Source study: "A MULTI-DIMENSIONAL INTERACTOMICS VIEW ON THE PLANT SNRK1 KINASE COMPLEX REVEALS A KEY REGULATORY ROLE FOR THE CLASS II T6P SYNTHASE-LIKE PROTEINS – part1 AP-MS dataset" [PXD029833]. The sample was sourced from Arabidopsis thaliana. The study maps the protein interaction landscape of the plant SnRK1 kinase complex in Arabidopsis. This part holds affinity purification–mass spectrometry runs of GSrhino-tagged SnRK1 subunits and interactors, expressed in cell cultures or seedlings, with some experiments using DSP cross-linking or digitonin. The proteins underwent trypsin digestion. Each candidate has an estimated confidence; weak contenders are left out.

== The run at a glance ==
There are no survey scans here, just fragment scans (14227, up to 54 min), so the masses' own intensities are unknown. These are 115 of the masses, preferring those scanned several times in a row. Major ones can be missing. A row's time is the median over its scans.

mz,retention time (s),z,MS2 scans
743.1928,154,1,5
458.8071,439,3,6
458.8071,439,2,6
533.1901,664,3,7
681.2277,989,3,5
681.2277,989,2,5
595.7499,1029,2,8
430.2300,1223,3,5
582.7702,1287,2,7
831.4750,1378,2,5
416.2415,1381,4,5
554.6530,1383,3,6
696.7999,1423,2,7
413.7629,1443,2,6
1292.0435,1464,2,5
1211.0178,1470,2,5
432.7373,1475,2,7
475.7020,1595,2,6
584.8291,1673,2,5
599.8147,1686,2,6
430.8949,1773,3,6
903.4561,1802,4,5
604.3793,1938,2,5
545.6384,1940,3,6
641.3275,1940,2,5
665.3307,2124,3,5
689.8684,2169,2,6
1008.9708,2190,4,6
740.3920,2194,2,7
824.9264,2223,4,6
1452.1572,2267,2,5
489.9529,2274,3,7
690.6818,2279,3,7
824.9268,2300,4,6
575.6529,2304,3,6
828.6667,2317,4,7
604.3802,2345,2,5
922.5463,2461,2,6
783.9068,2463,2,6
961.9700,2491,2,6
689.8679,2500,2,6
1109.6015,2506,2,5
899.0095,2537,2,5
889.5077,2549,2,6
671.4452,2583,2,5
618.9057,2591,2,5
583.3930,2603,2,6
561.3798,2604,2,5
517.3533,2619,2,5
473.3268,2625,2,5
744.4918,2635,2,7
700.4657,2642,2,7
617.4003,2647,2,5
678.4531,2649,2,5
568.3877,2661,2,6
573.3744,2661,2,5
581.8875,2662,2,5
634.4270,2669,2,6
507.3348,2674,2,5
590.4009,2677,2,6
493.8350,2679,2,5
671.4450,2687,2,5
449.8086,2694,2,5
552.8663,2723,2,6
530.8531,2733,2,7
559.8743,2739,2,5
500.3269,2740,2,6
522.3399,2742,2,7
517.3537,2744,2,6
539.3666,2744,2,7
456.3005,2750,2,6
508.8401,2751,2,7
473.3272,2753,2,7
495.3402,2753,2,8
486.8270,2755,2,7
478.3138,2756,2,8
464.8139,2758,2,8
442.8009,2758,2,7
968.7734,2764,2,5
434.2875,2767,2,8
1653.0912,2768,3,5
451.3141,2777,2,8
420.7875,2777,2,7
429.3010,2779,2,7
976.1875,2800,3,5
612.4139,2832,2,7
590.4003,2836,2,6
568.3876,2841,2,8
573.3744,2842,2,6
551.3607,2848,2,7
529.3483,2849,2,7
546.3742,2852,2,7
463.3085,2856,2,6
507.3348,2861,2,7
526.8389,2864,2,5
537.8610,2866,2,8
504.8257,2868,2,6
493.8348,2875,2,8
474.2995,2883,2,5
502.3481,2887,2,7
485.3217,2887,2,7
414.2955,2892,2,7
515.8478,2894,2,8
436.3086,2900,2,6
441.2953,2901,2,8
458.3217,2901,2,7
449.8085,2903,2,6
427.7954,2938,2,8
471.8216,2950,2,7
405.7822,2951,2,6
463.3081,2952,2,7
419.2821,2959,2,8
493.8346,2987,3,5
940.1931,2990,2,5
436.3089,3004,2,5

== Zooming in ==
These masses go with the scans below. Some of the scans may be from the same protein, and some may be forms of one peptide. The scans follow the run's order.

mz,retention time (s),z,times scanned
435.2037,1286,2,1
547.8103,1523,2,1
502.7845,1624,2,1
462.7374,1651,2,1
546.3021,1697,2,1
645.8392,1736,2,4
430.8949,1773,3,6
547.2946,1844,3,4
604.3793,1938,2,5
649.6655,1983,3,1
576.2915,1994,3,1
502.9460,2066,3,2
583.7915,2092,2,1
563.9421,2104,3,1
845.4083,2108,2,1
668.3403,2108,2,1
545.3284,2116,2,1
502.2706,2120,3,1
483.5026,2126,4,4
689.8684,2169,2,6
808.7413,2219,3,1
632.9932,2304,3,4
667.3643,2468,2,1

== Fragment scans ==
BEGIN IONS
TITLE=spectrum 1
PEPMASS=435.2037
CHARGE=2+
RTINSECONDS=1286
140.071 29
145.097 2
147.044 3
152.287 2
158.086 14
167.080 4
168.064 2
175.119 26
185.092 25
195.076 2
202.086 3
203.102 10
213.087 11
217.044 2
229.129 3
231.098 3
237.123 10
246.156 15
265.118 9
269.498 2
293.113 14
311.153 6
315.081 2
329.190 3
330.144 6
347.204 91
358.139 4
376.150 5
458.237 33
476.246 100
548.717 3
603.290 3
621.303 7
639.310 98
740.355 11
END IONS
Ranking:
- ETYETAR (99%)
From: Probable alpha,alpha-trehalose-phosphate synthase [UDP-forming] 8 (TPS8, Q0WUI9)
Explained peaks: {"y4": 476.246, "y5": 639.310, "y3": 347.204, "y4-H2O": 458.237, "y1": 175.119, "y2": 246.156, "internal YE": 293.113, "b2-H2O": 213.087, "y6": 740.355, "a2": 203.102, "internal TY-CO": 237.123, "internal TY": 265.118, "y5-H2O": 621.303, "y5-H2O 2+": 311.153, "b3-H2O": 376.150, "b2": 231.098, "y2-NH3": 229.129, "y3-H2O": 329.190}

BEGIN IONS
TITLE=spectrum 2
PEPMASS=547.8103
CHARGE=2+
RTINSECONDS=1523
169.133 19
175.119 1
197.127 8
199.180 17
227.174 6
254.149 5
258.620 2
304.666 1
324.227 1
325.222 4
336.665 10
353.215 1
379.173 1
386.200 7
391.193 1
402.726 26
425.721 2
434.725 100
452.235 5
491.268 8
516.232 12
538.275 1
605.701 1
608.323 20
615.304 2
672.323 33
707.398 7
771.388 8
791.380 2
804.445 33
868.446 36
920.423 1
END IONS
Ranking:
- ILPVGVHM[+15.9949]GR (99%)
From: Probable alpha,alpha-trehalose-phosphate synthase [UDP-forming] 8 (TPS8, Q0WUI9)
Explained peaks: {"y8 2+": 434.725, "y8": 868.446, "y8-CH4SO": 804.445, "y6": 672.323, "y8-CH4SO 2+": 402.726, "y6-CH4SO": 608.323, "internal PV-CO": 169.133, "a2": 199.180, "y4": 516.232, "y6 2+": 336.665, "y7": 771.388, "internal PV": 197.127, "y9 2+": 491.268, "y7-CH4SO": 707.398, "y7 2+": 386.200, "b2": 227.174, "internal PVG": 254.149, "y4-CH4SO": 452.235, "y5": 615.304, "b3": 324.227, "y1": 175.119, "internal PVGV": 353.215, "y3": 379.173, "y6-CH4SO 2+": 304.666}

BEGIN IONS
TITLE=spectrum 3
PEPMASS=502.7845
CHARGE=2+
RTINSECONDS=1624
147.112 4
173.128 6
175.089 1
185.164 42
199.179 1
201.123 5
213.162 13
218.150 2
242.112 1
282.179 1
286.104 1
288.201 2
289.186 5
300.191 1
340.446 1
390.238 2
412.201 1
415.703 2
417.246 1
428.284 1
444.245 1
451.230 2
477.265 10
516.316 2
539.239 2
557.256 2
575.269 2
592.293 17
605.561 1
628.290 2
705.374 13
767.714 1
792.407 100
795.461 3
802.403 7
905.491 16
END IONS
Ranking:
- VLSLDSTAAK (99%)
From: Probable alpha,alpha-trehalose-phosphate synthase [UDP-forming] 8 (TPS8, Q0WUI9)
Explained peaks: {"y8": 792.407, "a2": 185.164, "y6": 592.293, "y9": 905.491, "b2": 213.162, "y7": 705.374, "y5": 477.265, "y2-NH3": 201.123, "y3": 289.186, "y1": 147.112, "y2": 218.150, "y6-NH3": 575.269, "y4": 390.238, "b3-H2O": 282.179, "y9-H2O 2+": 444.245, "b3": 300.191}

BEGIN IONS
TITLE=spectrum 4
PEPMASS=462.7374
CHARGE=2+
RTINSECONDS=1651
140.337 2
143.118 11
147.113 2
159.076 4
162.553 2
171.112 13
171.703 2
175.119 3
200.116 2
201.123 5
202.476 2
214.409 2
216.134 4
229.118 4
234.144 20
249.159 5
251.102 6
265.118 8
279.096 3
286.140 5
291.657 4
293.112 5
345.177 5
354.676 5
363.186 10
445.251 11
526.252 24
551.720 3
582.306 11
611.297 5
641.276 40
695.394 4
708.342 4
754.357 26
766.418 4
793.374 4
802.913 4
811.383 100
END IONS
Ranking:
- LGLDYESK (99%)
From: Probable alpha,alpha-trehalose-phosphate synthase [UDP-forming] 8 (TPS8, Q0WUI9) (or a close relative)
Explained peaks: {"y7": 811.383, "y5": 641.276, "y6": 754.357, "y4": 526.252, "y2": 234.144, "b2": 171.112, "a2": 143.118, "y3": 363.186, "internal YE-CO": 265.118, "internal DY-CO": 251.102, "internal LD-CO": 201.123, "internal GLD": 286.140, "internal YE": 293.112, "y3-H2O": 345.177, "y7-H2O": 793.374, "internal LD": 229.118, "y2-H2O": 216.134, "internal DY": 279.096, "y1": 147.113}

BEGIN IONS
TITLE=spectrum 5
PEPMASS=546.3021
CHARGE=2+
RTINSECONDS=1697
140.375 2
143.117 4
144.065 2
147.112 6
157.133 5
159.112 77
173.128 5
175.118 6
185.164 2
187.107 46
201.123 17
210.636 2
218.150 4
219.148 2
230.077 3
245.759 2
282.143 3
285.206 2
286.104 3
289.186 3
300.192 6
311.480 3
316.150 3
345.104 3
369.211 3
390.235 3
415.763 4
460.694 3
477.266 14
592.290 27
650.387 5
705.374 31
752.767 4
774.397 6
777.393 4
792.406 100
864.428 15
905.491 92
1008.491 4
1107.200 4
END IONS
Compared with scan 3, this peptide measures about 87.04 Da heavier. Recurring here: scan 3's y2, y3, y4, y5, y6, y7, y8 and y9. Shifted by that mass: scan 3's b2 to 300.192 (b3 here).
Ranking:
- SVLSLDSTAAK (99%)
From: Probable alpha,alpha-trehalose-phosphate synthase [UDP-forming] 8 (TPS8, Q0WUI9)
Explained peaks: {"y8": 792.406, "y9": 905.491, "a2": 159.112, "b2": 187.107, "y7": 705.374, "y6": 592.290, "y2-NH3": 201.123, "y5": 477.266, "y8-H2O": 774.397, "y1": 147.112, "b3": 300.192, "y2": 218.150, "y3": 289.186, "y4": 390.235, "internal SLD": 316.150, "b4-H2O": 369.211}

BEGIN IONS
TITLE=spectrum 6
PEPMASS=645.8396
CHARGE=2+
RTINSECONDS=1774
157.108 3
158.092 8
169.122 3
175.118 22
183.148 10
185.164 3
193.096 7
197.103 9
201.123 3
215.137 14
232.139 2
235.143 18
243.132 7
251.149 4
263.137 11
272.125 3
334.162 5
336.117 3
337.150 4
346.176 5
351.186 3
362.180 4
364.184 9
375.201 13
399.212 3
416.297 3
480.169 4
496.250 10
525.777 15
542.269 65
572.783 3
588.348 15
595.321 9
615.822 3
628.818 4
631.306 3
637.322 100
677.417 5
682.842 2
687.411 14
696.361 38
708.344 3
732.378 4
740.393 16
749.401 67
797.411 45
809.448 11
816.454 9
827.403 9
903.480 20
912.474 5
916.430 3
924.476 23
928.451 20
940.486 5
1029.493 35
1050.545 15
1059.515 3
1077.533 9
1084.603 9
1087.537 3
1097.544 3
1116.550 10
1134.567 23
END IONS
Ranking:
- RGHIGLDYFGR (99%)
From: Probable alpha,alpha-trehalose-phosphate synthase [UDP-forming] 8 (TPS8, Q0WUI9) (or a close relative)
Explained peaks: {"precursor-NH3 2+": 637.322, "b7": 749.401, "y4": 542.269, "y10": 1134.567, "y1": 175.118, "b7 2+": 375.201, "b10": 1116.550, "b2-NH3": 197.103, "y9": 1077.533, "y7": 827.403, "y1-NH3": 158.092, "y8": 940.486, "b8": 912.474, "b3-NH3": 334.162, "internal HI": 251.149, "y3-NH3": 362.180, "b7-NH3": 732.378, "b9": 1059.515, "b3": 351.186, "y1-H2O": 157.108, "y2": 232.139}

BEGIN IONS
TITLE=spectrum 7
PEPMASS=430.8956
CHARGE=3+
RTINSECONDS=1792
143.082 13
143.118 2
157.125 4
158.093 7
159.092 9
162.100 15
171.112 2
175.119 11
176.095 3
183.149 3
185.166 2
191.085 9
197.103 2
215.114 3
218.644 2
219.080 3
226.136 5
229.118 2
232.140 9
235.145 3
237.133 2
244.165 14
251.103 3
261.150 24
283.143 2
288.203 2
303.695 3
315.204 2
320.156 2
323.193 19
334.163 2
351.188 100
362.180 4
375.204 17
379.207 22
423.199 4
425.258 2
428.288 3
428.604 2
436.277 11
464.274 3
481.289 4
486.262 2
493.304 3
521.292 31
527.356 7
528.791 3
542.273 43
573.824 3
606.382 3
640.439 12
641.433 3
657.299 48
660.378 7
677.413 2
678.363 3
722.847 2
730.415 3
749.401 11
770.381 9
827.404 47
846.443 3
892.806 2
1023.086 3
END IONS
The same neutral mass as scan 6, in a different charge state and at about the same time. The peaks in common include scan 6's b3, b7, b7 2+, y1, y2, y4 and y7.
Ranking:
- RGHIGLDYFGR (99%)
From: Probable alpha,alpha-trehalose-phosphate synthase [UDP-forming] 8 (TPS8, Q0WUI9) (or a close relative)
Explained peaks: {"b3": 351.188, "y5": 657.299, "y7": 827.404, "y4": 542.273, "b5": 521.292, "b5 2+": 261.150, "y3": 379.207, "a3": 323.193, "b7 2+": 375.204, "b7": 749.401, "a4": 436.277, "y1": 175.119, "y2": 232.140, "y6": 770.381, "y1-NH3": 158.093, "y3-NH3": 362.180, "b4": 464.274, "y2-NH3": 215.114, "b3 2+": 176.095, "internal LD": 229.118, "internal IG": 171.112, "b3-NH3": 334.163, "internal IG-CO": 143.118, "b2-NH3": 197.103}

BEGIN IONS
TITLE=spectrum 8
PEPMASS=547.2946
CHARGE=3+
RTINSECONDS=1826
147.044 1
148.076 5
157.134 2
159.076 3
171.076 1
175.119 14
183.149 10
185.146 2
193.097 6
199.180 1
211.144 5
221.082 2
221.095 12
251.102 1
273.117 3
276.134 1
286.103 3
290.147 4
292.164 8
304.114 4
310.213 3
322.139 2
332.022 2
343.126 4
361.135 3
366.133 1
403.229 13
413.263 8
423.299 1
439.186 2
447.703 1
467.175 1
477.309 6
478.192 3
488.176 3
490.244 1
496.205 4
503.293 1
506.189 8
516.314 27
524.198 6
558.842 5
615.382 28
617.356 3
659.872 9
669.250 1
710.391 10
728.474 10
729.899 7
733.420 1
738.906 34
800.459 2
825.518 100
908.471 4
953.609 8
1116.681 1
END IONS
Ranking:
- YGTSDYKPIVLIDR (99%)
From: Probable alpha,alpha-trehalose-phosphate synthase [UDP-forming] 8 (TPS8, Q0WUI9)
Explained peaks: {"y7": 825.518, "y13 2+": 738.906, "y5": 615.382, "y4": 516.314, "y1": 175.119, "y3": 403.229, "b2": 221.095, "y12 2+": 710.391, "internal PI-CO": 183.149, "y11 2+": 659.872, "internal YK": 292.164, "y8": 953.609, "b5-H2O": 506.189, "y7 2+": 413.263, "y13-H2O 2+": 729.899, "y8 2+": 477.309, "a2": 193.097, "b5": 524.198, "internal PI": 211.144, "y9 2+": 558.842, "y2": 290.147, "internal TSD": 304.114, "a5": 496.205, "internal TSD-H2O": 286.103, "internal GTSD": 361.135, "internal PIV": 310.213, "internal GT": 159.076, "y2-NH3": 273.117, "b3": 322.139, "internal TSDY": 467.175, "b6-H2O": 669.250, "internal PIVL": 423.299, "y9": 1116.681, "b8-H2O 2+": 447.703}

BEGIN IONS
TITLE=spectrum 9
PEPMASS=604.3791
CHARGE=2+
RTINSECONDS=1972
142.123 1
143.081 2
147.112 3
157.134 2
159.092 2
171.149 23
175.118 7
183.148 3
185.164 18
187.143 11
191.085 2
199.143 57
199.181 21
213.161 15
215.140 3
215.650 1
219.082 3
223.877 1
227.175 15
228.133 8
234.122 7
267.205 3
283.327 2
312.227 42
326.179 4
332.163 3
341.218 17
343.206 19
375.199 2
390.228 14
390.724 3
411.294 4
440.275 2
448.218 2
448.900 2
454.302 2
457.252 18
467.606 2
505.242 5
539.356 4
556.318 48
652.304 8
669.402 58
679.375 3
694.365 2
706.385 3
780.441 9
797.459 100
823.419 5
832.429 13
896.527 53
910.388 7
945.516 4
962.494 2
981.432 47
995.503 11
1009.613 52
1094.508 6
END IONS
Ranking:
- VVLVQIVNPAR (99%)
From: Probable alpha,alpha-trehalose-phosphate synthase [UDP-forming] 8 (TPS8, Q0WUI9)
Explained peaks: {"y7": 797.459, "y6": 669.402, "b2": 199.143, "y8": 896.527, "y9": 1009.613, "y5": 556.318, "b3": 312.227, "a2": 171.149, "y3": 343.206, "y4": 457.252, "internal VL-CO": 185.164, "internal LVQ": 341.218, "internal VL": 213.161, "internal VQ": 228.133, "y1": 175.118, "b4": 411.294, "b5": 539.356, "y3-NH3": 326.179, "y7-NH3 2+": 390.724, "internal LVQI": 454.302}
Probably mixed in: ILAEEFGWDK/2 at m/z 604.30, with y1 147.112, b2 227.175, y3 448.218, y4 505.242, y5 652.304, y7 910.388, y8 981.432, y9 1094.508

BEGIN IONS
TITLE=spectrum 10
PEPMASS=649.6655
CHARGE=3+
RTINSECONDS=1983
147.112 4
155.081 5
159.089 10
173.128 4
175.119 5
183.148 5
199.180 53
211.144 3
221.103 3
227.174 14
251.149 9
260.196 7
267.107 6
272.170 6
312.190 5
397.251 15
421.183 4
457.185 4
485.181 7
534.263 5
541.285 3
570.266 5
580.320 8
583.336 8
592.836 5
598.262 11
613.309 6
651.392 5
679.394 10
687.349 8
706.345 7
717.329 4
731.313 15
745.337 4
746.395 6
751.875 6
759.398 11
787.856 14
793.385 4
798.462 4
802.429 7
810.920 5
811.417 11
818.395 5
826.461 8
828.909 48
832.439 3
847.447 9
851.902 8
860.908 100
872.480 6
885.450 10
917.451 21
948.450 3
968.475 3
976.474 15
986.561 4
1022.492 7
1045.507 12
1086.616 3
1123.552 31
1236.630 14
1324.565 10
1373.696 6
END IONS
Ranking:
- LIAM[+15.9949]EHLFETYWHLK (99%)
From: Probable alpha,alpha-trehalose-phosphate synthase [UDP-forming] 8 (TPS8, Q0WUI9)
Explained peaks: {"y13 2+": 860.908, "a2": 199.180, "y13-CH4SO 2+": 828.909, "y8": 1123.552, "y14 2+": 917.451, "y3": 397.251, "y7": 976.474, "b2": 227.174, "y9": 1236.630, "imm W": 159.089, "y14-CH4SO 2+": 885.450, "y6": 847.447, "internal HL": 251.149, "y13-H2O 2+": 851.902, "y4": 583.336, "y10 2+": 687.349, "internal AM[+15.9949]EH": 485.181, "y2": 260.196, "internal EH": 267.107, "y11 2+": 751.875, "y5": 746.395, "y10": 1373.696, "y1": 147.112}

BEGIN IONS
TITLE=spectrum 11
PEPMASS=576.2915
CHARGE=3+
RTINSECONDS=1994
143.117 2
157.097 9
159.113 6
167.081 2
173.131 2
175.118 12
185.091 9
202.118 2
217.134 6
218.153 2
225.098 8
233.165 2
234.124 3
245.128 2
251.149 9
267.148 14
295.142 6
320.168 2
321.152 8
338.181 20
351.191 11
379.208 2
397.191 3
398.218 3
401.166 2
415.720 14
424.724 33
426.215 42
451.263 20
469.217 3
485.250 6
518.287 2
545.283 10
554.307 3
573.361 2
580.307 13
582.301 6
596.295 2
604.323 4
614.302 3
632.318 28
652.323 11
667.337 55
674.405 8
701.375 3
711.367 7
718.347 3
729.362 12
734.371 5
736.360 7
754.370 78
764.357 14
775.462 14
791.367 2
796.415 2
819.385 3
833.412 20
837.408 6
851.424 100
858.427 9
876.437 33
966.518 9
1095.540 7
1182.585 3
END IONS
Ranking:
- FFLHSPFPSSEIYR (99%)
From: Probable alpha,alpha-trehalose-phosphate synthase [UDP-forming] 8 (TPS8, Q0WUI9) (or a close relative)
Explained peaks: {"y7": 851.424, "y6": 754.370, "y5": 667.337, "y7 2+": 426.215, "b7": 876.437, "b5": 632.318, "y7-H2O": 833.412, "y2": 338.181, "y3": 451.263, "a2": 267.148, "y4": 580.307, "b6": 729.362, "y1": 175.118, "b4": 545.283, "b7-H2O": 858.427, "internal SP": 185.091, "internal LH": 251.149, "internal SP-CO": 157.097, "internal HS": 225.098, "y2-NH3": 321.152, "y9": 1095.540, "y6-H2O": 736.360, "b6-H2O": 711.367, "b2": 295.142, "internal FLHS": 485.250, "internal PF-CO": 217.134, "a5": 604.323, "y10": 1182.585, "b5-H2O": 614.302, "internal HSPF": 469.217, "internal FLH": 398.218, "a6": 701.375, "internal SP-H2O": 167.081, "internal PF": 245.128, "internal PSSE": 401.166, "y2-H2O": 320.168}

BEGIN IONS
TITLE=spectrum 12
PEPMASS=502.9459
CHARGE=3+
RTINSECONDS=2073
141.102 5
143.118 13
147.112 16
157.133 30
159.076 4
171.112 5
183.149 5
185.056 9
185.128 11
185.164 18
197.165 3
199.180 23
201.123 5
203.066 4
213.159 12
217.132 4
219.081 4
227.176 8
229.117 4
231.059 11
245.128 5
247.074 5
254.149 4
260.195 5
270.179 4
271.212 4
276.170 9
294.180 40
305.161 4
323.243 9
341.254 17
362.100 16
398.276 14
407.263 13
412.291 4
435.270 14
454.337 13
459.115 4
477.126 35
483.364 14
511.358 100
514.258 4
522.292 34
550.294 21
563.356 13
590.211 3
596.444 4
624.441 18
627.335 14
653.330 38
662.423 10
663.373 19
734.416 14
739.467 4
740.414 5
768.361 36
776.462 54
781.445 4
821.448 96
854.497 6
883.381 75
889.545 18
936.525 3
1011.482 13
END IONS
Ranking:
- KLVLGIDDMDIFK (99%)
From: Probable alpha,alpha-trehalose-phosphate synthase [UDP-forming] 8 (TPS8, Q0WUI9)
Explained peaks: {"b5": 511.358, "y7": 883.381, "y2": 294.180, "y5": 653.330, "y6": 768.361, "internal DDMD": 477.126, "y4": 522.292, "internal LV-CO": 185.164, "b6": 624.441, "b3": 341.254, "internal DDM": 362.100, "y1": 147.112, "a5": 483.364, "internal LG-CO": 143.118, "y3": 407.263, "b4": 454.337, "internal LV": 213.159, "internal DD": 231.059, "y2-H2O": 276.170, "b3-H2O": 323.243, "b8": 854.497, "internal ID-CO": 201.123, "internal LG": 171.112, "internal DM": 247.074, "internal VLG": 270.179, "internal ID": 229.117, "internal DD-CO": 203.066, "a6": 596.444, "b7": 739.467}

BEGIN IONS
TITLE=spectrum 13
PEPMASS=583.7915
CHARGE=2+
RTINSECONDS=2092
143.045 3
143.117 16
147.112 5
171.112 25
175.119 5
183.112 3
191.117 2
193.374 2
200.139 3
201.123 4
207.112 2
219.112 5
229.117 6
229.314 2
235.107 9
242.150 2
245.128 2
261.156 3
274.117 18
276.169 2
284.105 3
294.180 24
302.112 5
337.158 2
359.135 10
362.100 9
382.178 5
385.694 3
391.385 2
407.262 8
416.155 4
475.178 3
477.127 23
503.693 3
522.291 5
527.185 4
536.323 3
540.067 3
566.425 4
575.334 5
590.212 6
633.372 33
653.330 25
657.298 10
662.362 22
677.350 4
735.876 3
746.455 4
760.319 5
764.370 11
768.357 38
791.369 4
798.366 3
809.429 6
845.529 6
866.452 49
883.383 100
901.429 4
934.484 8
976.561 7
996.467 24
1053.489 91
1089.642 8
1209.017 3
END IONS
Relative to scan 12, the neutral mass is about 340.25 Da lighter. Shared peaks include that scan's y1, y2, y3, y4, y5, y6 and y7. Moved by the same mass: that scan's b5 to 171.112 (b2 here).
Ranking:
- LGIDDMDIFK (99%)
From: Probable alpha,alpha-trehalose-phosphate synthase [UDP-forming] 8 (TPS8, Q0WUI9) (or a close relative)
Explained peaks: {"y7": 883.383, "y9": 1053.489, "y6": 768.357, "b2": 171.112, "y5": 653.330, "y2": 294.180, "y8": 996.467, "internal DDMD": 477.127, "a2": 143.117, "internal DDM": 362.100, "y3": 407.262, "internal ID": 229.117, "y4": 522.291, "b7": 760.319, "y1": 147.112, "internal ID-CO": 201.123, "y2-H2O": 276.169}

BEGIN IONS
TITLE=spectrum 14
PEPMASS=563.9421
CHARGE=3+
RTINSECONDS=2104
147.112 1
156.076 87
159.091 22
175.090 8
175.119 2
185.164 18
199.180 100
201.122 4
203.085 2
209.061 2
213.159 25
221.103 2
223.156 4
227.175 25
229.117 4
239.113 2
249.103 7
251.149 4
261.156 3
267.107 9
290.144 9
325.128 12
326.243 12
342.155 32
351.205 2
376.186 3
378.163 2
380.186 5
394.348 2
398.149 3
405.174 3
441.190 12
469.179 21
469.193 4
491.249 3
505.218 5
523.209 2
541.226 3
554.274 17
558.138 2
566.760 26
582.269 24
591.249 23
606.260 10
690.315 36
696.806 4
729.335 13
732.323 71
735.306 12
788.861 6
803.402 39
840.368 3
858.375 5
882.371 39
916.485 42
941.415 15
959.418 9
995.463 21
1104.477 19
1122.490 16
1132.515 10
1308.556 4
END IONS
Relative to scan 10, this peptide measures about 257.17 Da lighter. The peaks in common include scan 10's b2. Moved by the same mass, divided by the ion's charge: that scan's y13 2+ to 732.323 (y11 2+ here), y14 2+ to 788.861 (y12 2+ here).
Ranking:
- LIAMEHLFETYWH (99%)
From: Probable alpha,alpha-trehalose-phosphate synthase [UDP-forming] 8 (TPS8, Q0WUI9)
Explained peaks: {"a2": 199.180, "y1": 156.076, "y11 2+": 732.323, "y6": 882.371, "y2": 342.155, "y8 2+": 566.760, "b2": 227.175, "imm W": 159.091, "y7": 995.463, "y5": 735.306, "y4": 606.260, "y8": 1132.515, "internal EH": 267.107, "internal AM-CO": 175.090, "y12 2+": 788.861, "y3": 505.218, "internal HL": 251.149, "internal HL-CO": 223.156, "y10 2+": 696.806, "internal FETY": 541.226, "internal LFET": 491.249, "internal LF": 261.156, "internal MEH": 398.149, "internal FET": 378.163, "internal AM": 203.085, "internal EH-CO": 239.113}

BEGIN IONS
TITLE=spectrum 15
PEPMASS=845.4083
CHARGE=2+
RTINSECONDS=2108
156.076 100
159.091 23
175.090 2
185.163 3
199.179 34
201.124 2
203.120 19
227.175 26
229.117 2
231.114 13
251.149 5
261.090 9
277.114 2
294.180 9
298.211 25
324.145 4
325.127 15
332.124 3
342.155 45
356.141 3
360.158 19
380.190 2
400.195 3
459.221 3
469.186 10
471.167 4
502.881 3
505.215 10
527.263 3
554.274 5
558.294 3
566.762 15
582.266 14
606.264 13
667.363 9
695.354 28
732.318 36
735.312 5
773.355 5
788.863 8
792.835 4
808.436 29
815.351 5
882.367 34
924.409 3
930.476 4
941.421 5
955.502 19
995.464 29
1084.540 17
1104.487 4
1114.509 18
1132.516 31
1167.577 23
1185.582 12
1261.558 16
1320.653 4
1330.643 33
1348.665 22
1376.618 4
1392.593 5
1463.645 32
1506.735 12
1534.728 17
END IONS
Same neutral mass as scan 14, at another charge and at about the same time. The peaks in common include scan 14's y4, y5, y6, y7, y8, y8 2+, y11 2+ and y12 2+.
Ranking:
- LIAMEHLFETYWH (99%)
From: Probable alpha,alpha-trehalose-phosphate synthase [UDP-forming] 8 (TPS8, Q0WUI9)
Explained peaks: {"y1": 156.076, "y2": 342.155, "y11 2+": 732.318, "a2": 199.179, "y6": 882.367, "b11-H2O": 1330.643, "y11": 1463.645, "y8": 1132.516, "y7": 995.464, "b7": 808.436, "b6": 695.354, "b2": 227.175, "b3": 298.211, "imm W": 159.091, "b10-H2O": 1167.577, "b11": 1348.665, "b8": 955.502, "y8-H2O": 1114.509, "b9": 1084.540, "b12": 1534.728, "y9": 1261.558, "y8 2+": 566.762, "y4": 606.264, "b10": 1185.582, "a12": 1506.735, "internal AMEH": 469.186, "y3": 505.215, "internal ME": 261.090, "y12 2+": 788.863, "y5": 735.312, "y10": 1392.593, "internal HL": 251.149, "y2-H2O": 324.145, "a11": 1320.653, "internal AME": 332.124, "b5": 558.294, "internal EHLF": 527.263, "internal EHL": 380.190}

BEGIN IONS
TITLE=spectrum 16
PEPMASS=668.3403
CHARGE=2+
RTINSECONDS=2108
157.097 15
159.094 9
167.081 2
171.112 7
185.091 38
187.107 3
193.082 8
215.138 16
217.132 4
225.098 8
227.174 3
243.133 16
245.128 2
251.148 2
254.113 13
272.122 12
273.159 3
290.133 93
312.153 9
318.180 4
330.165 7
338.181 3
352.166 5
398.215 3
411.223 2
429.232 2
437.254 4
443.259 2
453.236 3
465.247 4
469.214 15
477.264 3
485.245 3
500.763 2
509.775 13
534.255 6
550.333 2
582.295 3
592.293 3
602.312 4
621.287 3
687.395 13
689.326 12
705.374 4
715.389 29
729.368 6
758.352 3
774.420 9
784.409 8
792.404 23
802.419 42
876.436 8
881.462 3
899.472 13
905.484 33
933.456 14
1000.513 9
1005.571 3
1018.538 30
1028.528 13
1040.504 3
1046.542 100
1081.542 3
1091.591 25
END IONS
Ranking:
- LGFFLHSPFPSS (98%)
From: Probable alpha,alpha-trehalose-phosphate synthase [UDP-forming] 8 (TPS8, Q0WUI9) (or a close relative)
Explained peaks: {"b9": 1046.542, "y3": 290.133, "b7": 802.419, "internal SP": 185.091, "b6": 715.389, "internal HSPF": 469.214, "internal SP-CO": 157.097, "b8": 899.472, "a6": 687.395, "b9-H2O": 1028.528, "y3-H2O": 272.122, "internal HS": 225.098, "b7-H2O": 784.409, "y2": 193.082, "b2": 171.112, "y5": 534.255, "internal GFF": 352.166, "b4": 465.247, "a4": 437.254, "b3": 318.180, "internal PF-CO": 217.132, "internal FLHS": 485.245, "y6": 621.287, "b8-H2O": 881.462, "internal FLH": 398.215, "internal LHS": 338.181, "internal LH": 251.148, "internal PF": 245.128, "internal SP-H2O": 167.081}

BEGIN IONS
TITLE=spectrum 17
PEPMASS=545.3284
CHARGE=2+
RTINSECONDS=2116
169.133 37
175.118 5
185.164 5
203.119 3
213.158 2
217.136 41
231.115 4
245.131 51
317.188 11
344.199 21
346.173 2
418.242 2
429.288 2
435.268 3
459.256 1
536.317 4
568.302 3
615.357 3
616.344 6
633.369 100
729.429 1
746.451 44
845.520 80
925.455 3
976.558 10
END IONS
Ranking:
- LMVLPTFLR (99%)
From: Probable alpha,alpha-trehalose-phosphate synthase [UDP-forming] 8 (TPS8, Q0WUI9) (or a close relative)
Explained peaks: {"y5": 633.369, "y7": 845.520, "b2": 245.131, "y6": 746.451, "a2": 217.136, "b3": 344.199, "y5 2+": 317.188, "y8": 976.558, "y5-NH3": 616.344, "y1": 175.118, "internal VL-CO": 185.164, "internal MV": 231.115, "y4": 536.317, "internal MV-CO": 203.119, "y5-H2O": 615.357, "y3": 435.268, "internal PTF": 346.173, "y3-NH3": 418.242, "internal VL": 213.158, "internal LPTF": 459.256, "y6-NH3": 729.429}

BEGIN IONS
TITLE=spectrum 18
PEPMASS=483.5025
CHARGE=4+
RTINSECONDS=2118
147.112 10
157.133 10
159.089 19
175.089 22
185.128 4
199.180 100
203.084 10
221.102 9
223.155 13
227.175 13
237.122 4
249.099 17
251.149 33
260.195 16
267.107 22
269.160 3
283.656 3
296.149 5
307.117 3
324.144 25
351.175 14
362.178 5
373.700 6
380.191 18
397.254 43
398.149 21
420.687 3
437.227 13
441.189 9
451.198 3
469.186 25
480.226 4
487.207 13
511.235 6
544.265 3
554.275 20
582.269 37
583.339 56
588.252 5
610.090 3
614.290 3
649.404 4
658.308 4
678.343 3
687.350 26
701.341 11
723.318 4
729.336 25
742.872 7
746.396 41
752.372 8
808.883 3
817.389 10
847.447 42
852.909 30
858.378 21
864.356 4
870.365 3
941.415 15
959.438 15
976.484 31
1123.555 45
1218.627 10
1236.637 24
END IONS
Relative to scan 10, the neutral mass is about 15.99 Da lighter. Recurring here: scan 10's y3, y4, y5, y6, y7, y8, y9 and y10 2+. Shifted by that mass, divided by the ion's charge: scan 10's y13 2+ to 852.909.
Ranking:
- LIAMEHLFETYWHLK (99%)
From: Probable alpha,alpha-trehalose-phosphate synthase [UDP-forming] 8 (TPS8, Q0WUI9)
Explained peaks: {"a2": 199.180, "y4": 583.339, "y8": 1123.555, "y3": 397.254, "y6": 847.447, "y5": 746.396, "internal HL": 251.149, "y7": 976.484, "y13 2+": 852.909, "y10 2+": 687.350, "internal AMEH": 469.186, "internal WH": 324.144, "y9": 1236.637, "internal EH": 267.107, "internal AM-CO": 175.089, "internal MEH": 398.149, "internal EHL": 380.191, "internal EH-H2O": 249.099, "y2": 260.195, "internal HL-CO": 223.155, "internal WHL": 437.227, "internal YWH": 487.207, "b2": 227.175, "y1": 147.112, "internal IA-CO": 157.133, "internal AM": 203.084, "y12 2+": 817.389, "y9-H2O": 1218.627, "y11-H2O 2+": 742.872, "internal MEHL": 511.235, "y5 2+": 373.700, "internal TYWH": 588.252, "internal WH-CO": 296.149, "internal EHL-H2O": 362.178, "internal IA": 185.128, "y12-NH3 2+": 808.883, "y10-H2O 2+": 678.343, "internal TYW": 451.198, "y4-NH3 2+": 283.656}

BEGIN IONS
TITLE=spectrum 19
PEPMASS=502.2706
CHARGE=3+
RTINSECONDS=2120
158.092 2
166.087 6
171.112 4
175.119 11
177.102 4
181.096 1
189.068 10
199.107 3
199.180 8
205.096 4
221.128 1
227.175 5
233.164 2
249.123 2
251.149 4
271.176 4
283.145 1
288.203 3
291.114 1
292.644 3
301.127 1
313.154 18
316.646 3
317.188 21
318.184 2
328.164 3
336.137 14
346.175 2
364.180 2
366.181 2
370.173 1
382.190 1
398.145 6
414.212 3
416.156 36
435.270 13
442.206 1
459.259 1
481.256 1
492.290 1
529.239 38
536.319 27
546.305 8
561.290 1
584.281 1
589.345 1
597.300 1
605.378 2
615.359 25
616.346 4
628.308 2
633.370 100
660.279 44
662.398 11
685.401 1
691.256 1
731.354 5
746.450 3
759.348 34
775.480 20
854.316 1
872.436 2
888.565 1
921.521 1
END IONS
Compared with scan 17, this peptide measures about 415.15 Da heavier. Recurring here: scan 17's y1, y3, y4, y5, y5 2+ and y6. Shifted by that mass: scan 17's b2 to 660.279 (b5 here), b3 to 759.348 (b6 here).
Ranking:
- DYHLMVLPTFLR (99%)
From: Probable alpha,alpha-trehalose-phosphate synthase [UDP-forming] 8 (TPS8, Q0WUI9) (or a close relative)
Explained peaks: {"y5": 633.370, "b5": 660.279, "b4": 529.239, "b3": 416.156, "b6": 759.348, "y4": 536.319, "y5-H2O": 615.359, "y5 2+": 317.188, "y3": 435.270, "y1": 175.119, "b3-H2O": 398.145, "a6": 731.354, "y5-NH3": 616.346, "y2-NH3": 271.176, "internal HL": 251.149, "internal PT-CO": 171.112, "y2": 288.203, "internal PTF-H2O": 328.164, "internal PT": 199.107, "y6": 746.450, "internal YHL": 414.212, "y1-NH3": 158.092, "b7": 872.436, "internal PTF": 346.175, "internal TF": 249.123, "internal PT-H2O": 181.096, "internal HLMV": 481.256, "internal YH": 301.127, "internal TF-CO": 221.128, "internal LPTF": 459.259, "internal HLM": 382.190}

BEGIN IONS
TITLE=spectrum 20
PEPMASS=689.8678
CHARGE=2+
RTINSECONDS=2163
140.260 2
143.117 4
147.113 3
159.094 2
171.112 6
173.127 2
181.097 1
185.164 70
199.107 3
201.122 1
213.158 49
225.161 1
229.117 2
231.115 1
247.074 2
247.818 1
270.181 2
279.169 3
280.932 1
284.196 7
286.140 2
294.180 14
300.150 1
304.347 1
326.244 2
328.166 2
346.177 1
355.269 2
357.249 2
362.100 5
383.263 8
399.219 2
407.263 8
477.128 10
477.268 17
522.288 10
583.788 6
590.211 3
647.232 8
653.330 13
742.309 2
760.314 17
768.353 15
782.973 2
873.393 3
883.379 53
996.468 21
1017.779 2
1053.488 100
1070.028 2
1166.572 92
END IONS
Against scan 12, this peptide measures about 128.09 Da lighter. Recurring here: that scan's y1, y2, y3, y4, y5, y6 and y7. Shifted by that mass: scan 12's b3 to 213.158 (b2 here), b4 to 326.244 (b3 here), b5 to 383.263 (b4 here).
Ranking:
- LVLGIDDMDIFK (99%)
From: Probable alpha,alpha-trehalose-phosphate synthase [UDP-forming] 8 (TPS8, Q0WUI9)
Explained peaks: {"y9": 1053.488, "y10": 1166.572, "a2": 185.164, "y7": 883.379, "b2": 213.158, "y8": 996.468, "y6": 768.353, "y2": 294.180, "y5": 653.330, "internal DDMD": 477.128, "y4": 522.288, "y3": 407.263, "b4": 383.263, "internal LGI": 284.196, "y10 2+": 583.788, "internal LG": 171.112, "internal DDM": 362.100, "internal LG-CO": 143.117, "y1": 147.113, "internal VLG": 270.181, "internal GID": 286.140, "internal DM": 247.074, "internal ID": 229.117, "b3": 326.244, "internal LGID": 399.219, "a4": 355.269, "internal ID-CO": 201.122}

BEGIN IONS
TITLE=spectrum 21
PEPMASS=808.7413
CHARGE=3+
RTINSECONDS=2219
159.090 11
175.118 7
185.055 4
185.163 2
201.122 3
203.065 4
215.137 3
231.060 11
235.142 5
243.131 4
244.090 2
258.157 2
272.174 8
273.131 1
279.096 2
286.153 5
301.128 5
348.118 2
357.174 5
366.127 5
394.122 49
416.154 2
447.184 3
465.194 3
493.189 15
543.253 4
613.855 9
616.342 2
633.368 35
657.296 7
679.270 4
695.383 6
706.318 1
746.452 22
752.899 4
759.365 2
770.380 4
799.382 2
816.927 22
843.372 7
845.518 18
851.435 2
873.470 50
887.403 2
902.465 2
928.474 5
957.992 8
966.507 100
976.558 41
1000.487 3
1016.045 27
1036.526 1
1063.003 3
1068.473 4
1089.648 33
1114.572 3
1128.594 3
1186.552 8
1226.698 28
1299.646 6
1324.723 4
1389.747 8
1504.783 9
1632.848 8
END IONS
Relative to scan 19, this peptide measures about 919.41 Da heavier. Recurring here: that scan's y1, y5 and y6.
Ranking:
- DDYVWIQDYHLMVLPTFLR (99%)
From: Probable alpha,alpha-trehalose-phosphate synthase [UDP-forming] 8 (TPS8, Q0WUI9)
Explained peaks: {"y15 2+": 966.507, "y14 2+": 873.470, "b3": 394.122, "y8": 976.558, "y5": 633.368, "y9": 1089.648, "y10": 1226.698, "y16 2+": 1016.045, "y13 2+": 816.927, "y6": 746.452, "y7": 845.518, "b4": 493.189, "b2": 231.060, "imm W": 159.090, "y10 2+": 613.855, "y12": 1504.783, "y13": 1632.848, "y15-NH3 2+": 957.992, "y1": 175.118, "y11 2+": 695.383, "internal YH": 301.128, "a3": 366.127, "internal VW": 286.153, "internal IQD": 357.174, "b5": 679.270, "a2": 203.065, "y12 2+": 752.899, "internal WIQD": 543.253, "a4": 465.194, "y5-NH3": 616.342, "internal QD": 244.090, "internal VW-CO": 258.157, "internal DYH": 416.154, "internal DY": 279.096, "internal YH-CO": 273.131}

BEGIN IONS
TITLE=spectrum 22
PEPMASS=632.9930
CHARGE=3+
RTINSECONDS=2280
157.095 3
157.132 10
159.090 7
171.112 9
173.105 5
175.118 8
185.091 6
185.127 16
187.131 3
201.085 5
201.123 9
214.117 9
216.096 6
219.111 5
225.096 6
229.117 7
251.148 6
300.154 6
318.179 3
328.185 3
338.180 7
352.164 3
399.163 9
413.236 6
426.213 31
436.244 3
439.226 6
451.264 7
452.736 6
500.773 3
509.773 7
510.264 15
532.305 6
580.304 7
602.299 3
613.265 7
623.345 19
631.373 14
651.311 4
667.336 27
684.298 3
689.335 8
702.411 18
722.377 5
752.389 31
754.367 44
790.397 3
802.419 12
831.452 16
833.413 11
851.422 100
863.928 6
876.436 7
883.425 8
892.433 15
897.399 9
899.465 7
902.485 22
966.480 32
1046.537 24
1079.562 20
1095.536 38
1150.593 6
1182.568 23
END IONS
Relative to scan 11, this peptide measures about 170.10 Da heavier. Recurring here: scan 11's y3, y4, y5, y6, y7, y7 2+, y9 and y10. Shifted by that mass: that scan's b5 to 802.419 (b7 here), b6 to 899.465 (b8 here), b7 to 1046.537 (b9 here).
Ranking:
- LGFFLHSPFPSSEIYR (99%)
From: Probable alpha,alpha-trehalose-phosphate synthase [UDP-forming] 8 (TPS8, Q0WUI9) (or a close relative)
Explained peaks: {"y7": 851.422, "y6": 754.367, "y9": 1095.536, "y7 2+": 426.213, "y5": 667.336, "b9": 1046.537, "y10": 1182.568, "y15 2+": 892.433, "b7": 802.419, "y7-H2O": 833.413, "b2": 171.112, "y15-H2O 2+": 883.425, "y1": 175.118, "y2": 338.180, "y4": 580.304, "b8": 899.465, "y3": 451.264, "internal LH": 251.148, "y14 2+": 863.928, "internal SP": 185.091, "internal HS": 225.096, "y11-H2O 2+": 651.311, "y13 2+": 790.397, "internal SP-CO": 157.095, "internal GFF": 352.164, "b3": 318.179}

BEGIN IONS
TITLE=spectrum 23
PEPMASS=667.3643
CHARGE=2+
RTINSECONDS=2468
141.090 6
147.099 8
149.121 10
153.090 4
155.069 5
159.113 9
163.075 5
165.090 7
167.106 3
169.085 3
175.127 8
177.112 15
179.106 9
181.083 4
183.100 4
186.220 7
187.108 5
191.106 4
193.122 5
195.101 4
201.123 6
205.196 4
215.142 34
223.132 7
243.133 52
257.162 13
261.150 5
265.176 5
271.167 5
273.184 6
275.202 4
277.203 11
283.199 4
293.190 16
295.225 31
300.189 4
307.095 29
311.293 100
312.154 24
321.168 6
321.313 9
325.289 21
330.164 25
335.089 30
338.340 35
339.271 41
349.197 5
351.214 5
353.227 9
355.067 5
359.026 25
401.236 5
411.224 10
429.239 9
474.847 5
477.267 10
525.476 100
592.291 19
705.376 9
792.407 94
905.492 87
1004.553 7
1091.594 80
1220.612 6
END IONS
Compared with scan 5, the neutral mass is about 242.12 Da heavier. Shared peaks include scan 5's y5, y6, y7, y8 and y9. Shifted by that mass: scan 5's b2 to 429.239 (b4 here).
Ranking:
- LESVLSLDSTAAK (99%)
From: Probable alpha,alpha-trehalose-phosphate synthase [UDP-forming] 8 (TPS8, Q0WUI9)
Explained peaks: {"y8": 792.407, "y9": 905.492, "y11": 1091.594, "b2": 243.133, "a2": 215.142, "b3": 330.164, "b3-H2O": 312.154, "y6": 592.291, "y5": 477.267, "b4-H2O": 411.224, "y7": 705.376, "internal SV-CO": 159.113, "b4": 429.239, "y10": 1004.553, "y2-NH3": 201.123, "a4": 401.236, "internal SV": 187.108, "internal SVL": 300.189}

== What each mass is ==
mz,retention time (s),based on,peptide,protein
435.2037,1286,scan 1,ETYETAR,TPS8
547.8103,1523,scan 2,ILPVGVHM[+15.9949]GR,TPS8
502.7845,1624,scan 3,VLSLDSTAAK,TPS8
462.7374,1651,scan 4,LGLDYESK,TPS8 (or a close relative)
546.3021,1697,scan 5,SVLSLDSTAAK,TPS8
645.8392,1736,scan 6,RGHIGLDYFGR,TPS8 (or a close relative)
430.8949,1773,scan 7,RGHIGLDYFGR,TPS8 (or a close relative)
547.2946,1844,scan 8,YGTSDYKPIVLIDR,TPS8
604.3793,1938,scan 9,VVLVQIVNPAR,TPS8
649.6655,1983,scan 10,LIAM[+15.9949]EHLFETYWHLK,TPS8
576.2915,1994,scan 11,FFLHSPFPSSEIYR,TPS8 (or a close relative)
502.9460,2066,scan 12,KLVLGIDDMDIFK,TPS8
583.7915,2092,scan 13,LGIDDMDIFK,TPS8 (or a close relative)
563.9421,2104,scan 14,LIAMEHLFETYWH,TPS8
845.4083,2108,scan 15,LIAMEHLFETYWH,TPS8
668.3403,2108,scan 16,LGFFLHSPFPSS,TPS8 (or a close relative)
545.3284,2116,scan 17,LMVLPTFLR,TPS8 (or a close relative)
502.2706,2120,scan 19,DYHLMVLPTFLR,TPS8 (or a close relative)
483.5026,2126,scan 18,LIAMEHLFETYWHLK,TPS8
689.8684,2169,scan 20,LVLGIDDMDIFK,TPS8
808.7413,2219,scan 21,DDYVWIQDYHLMVLPTFLR,TPS8
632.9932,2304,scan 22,LGFFLHSPFPSSEIYR,TPS8 (or a close relative)
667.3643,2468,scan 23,LESVLSLDSTAAK,TPS8

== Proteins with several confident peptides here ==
- Scans 1, 2, 3, 4, 5, 6, 7, 8, 9, 10, 11, 12, 13, 14, 15, 16, 17, 18, 19, 20, 21, 22 and 23: 20 peptides of Probable alpha,alpha-trehalose-phosphate synthase [UDP-forming] 8 (TPS8, Q0WUI9). These scans cover residues 197-215, 223-238, 275-293, 299-321, 333-345, 351-365, 368-378, 390-396 and 402-415 of its 856 residues. 8 of the peptides could also come from a close relative.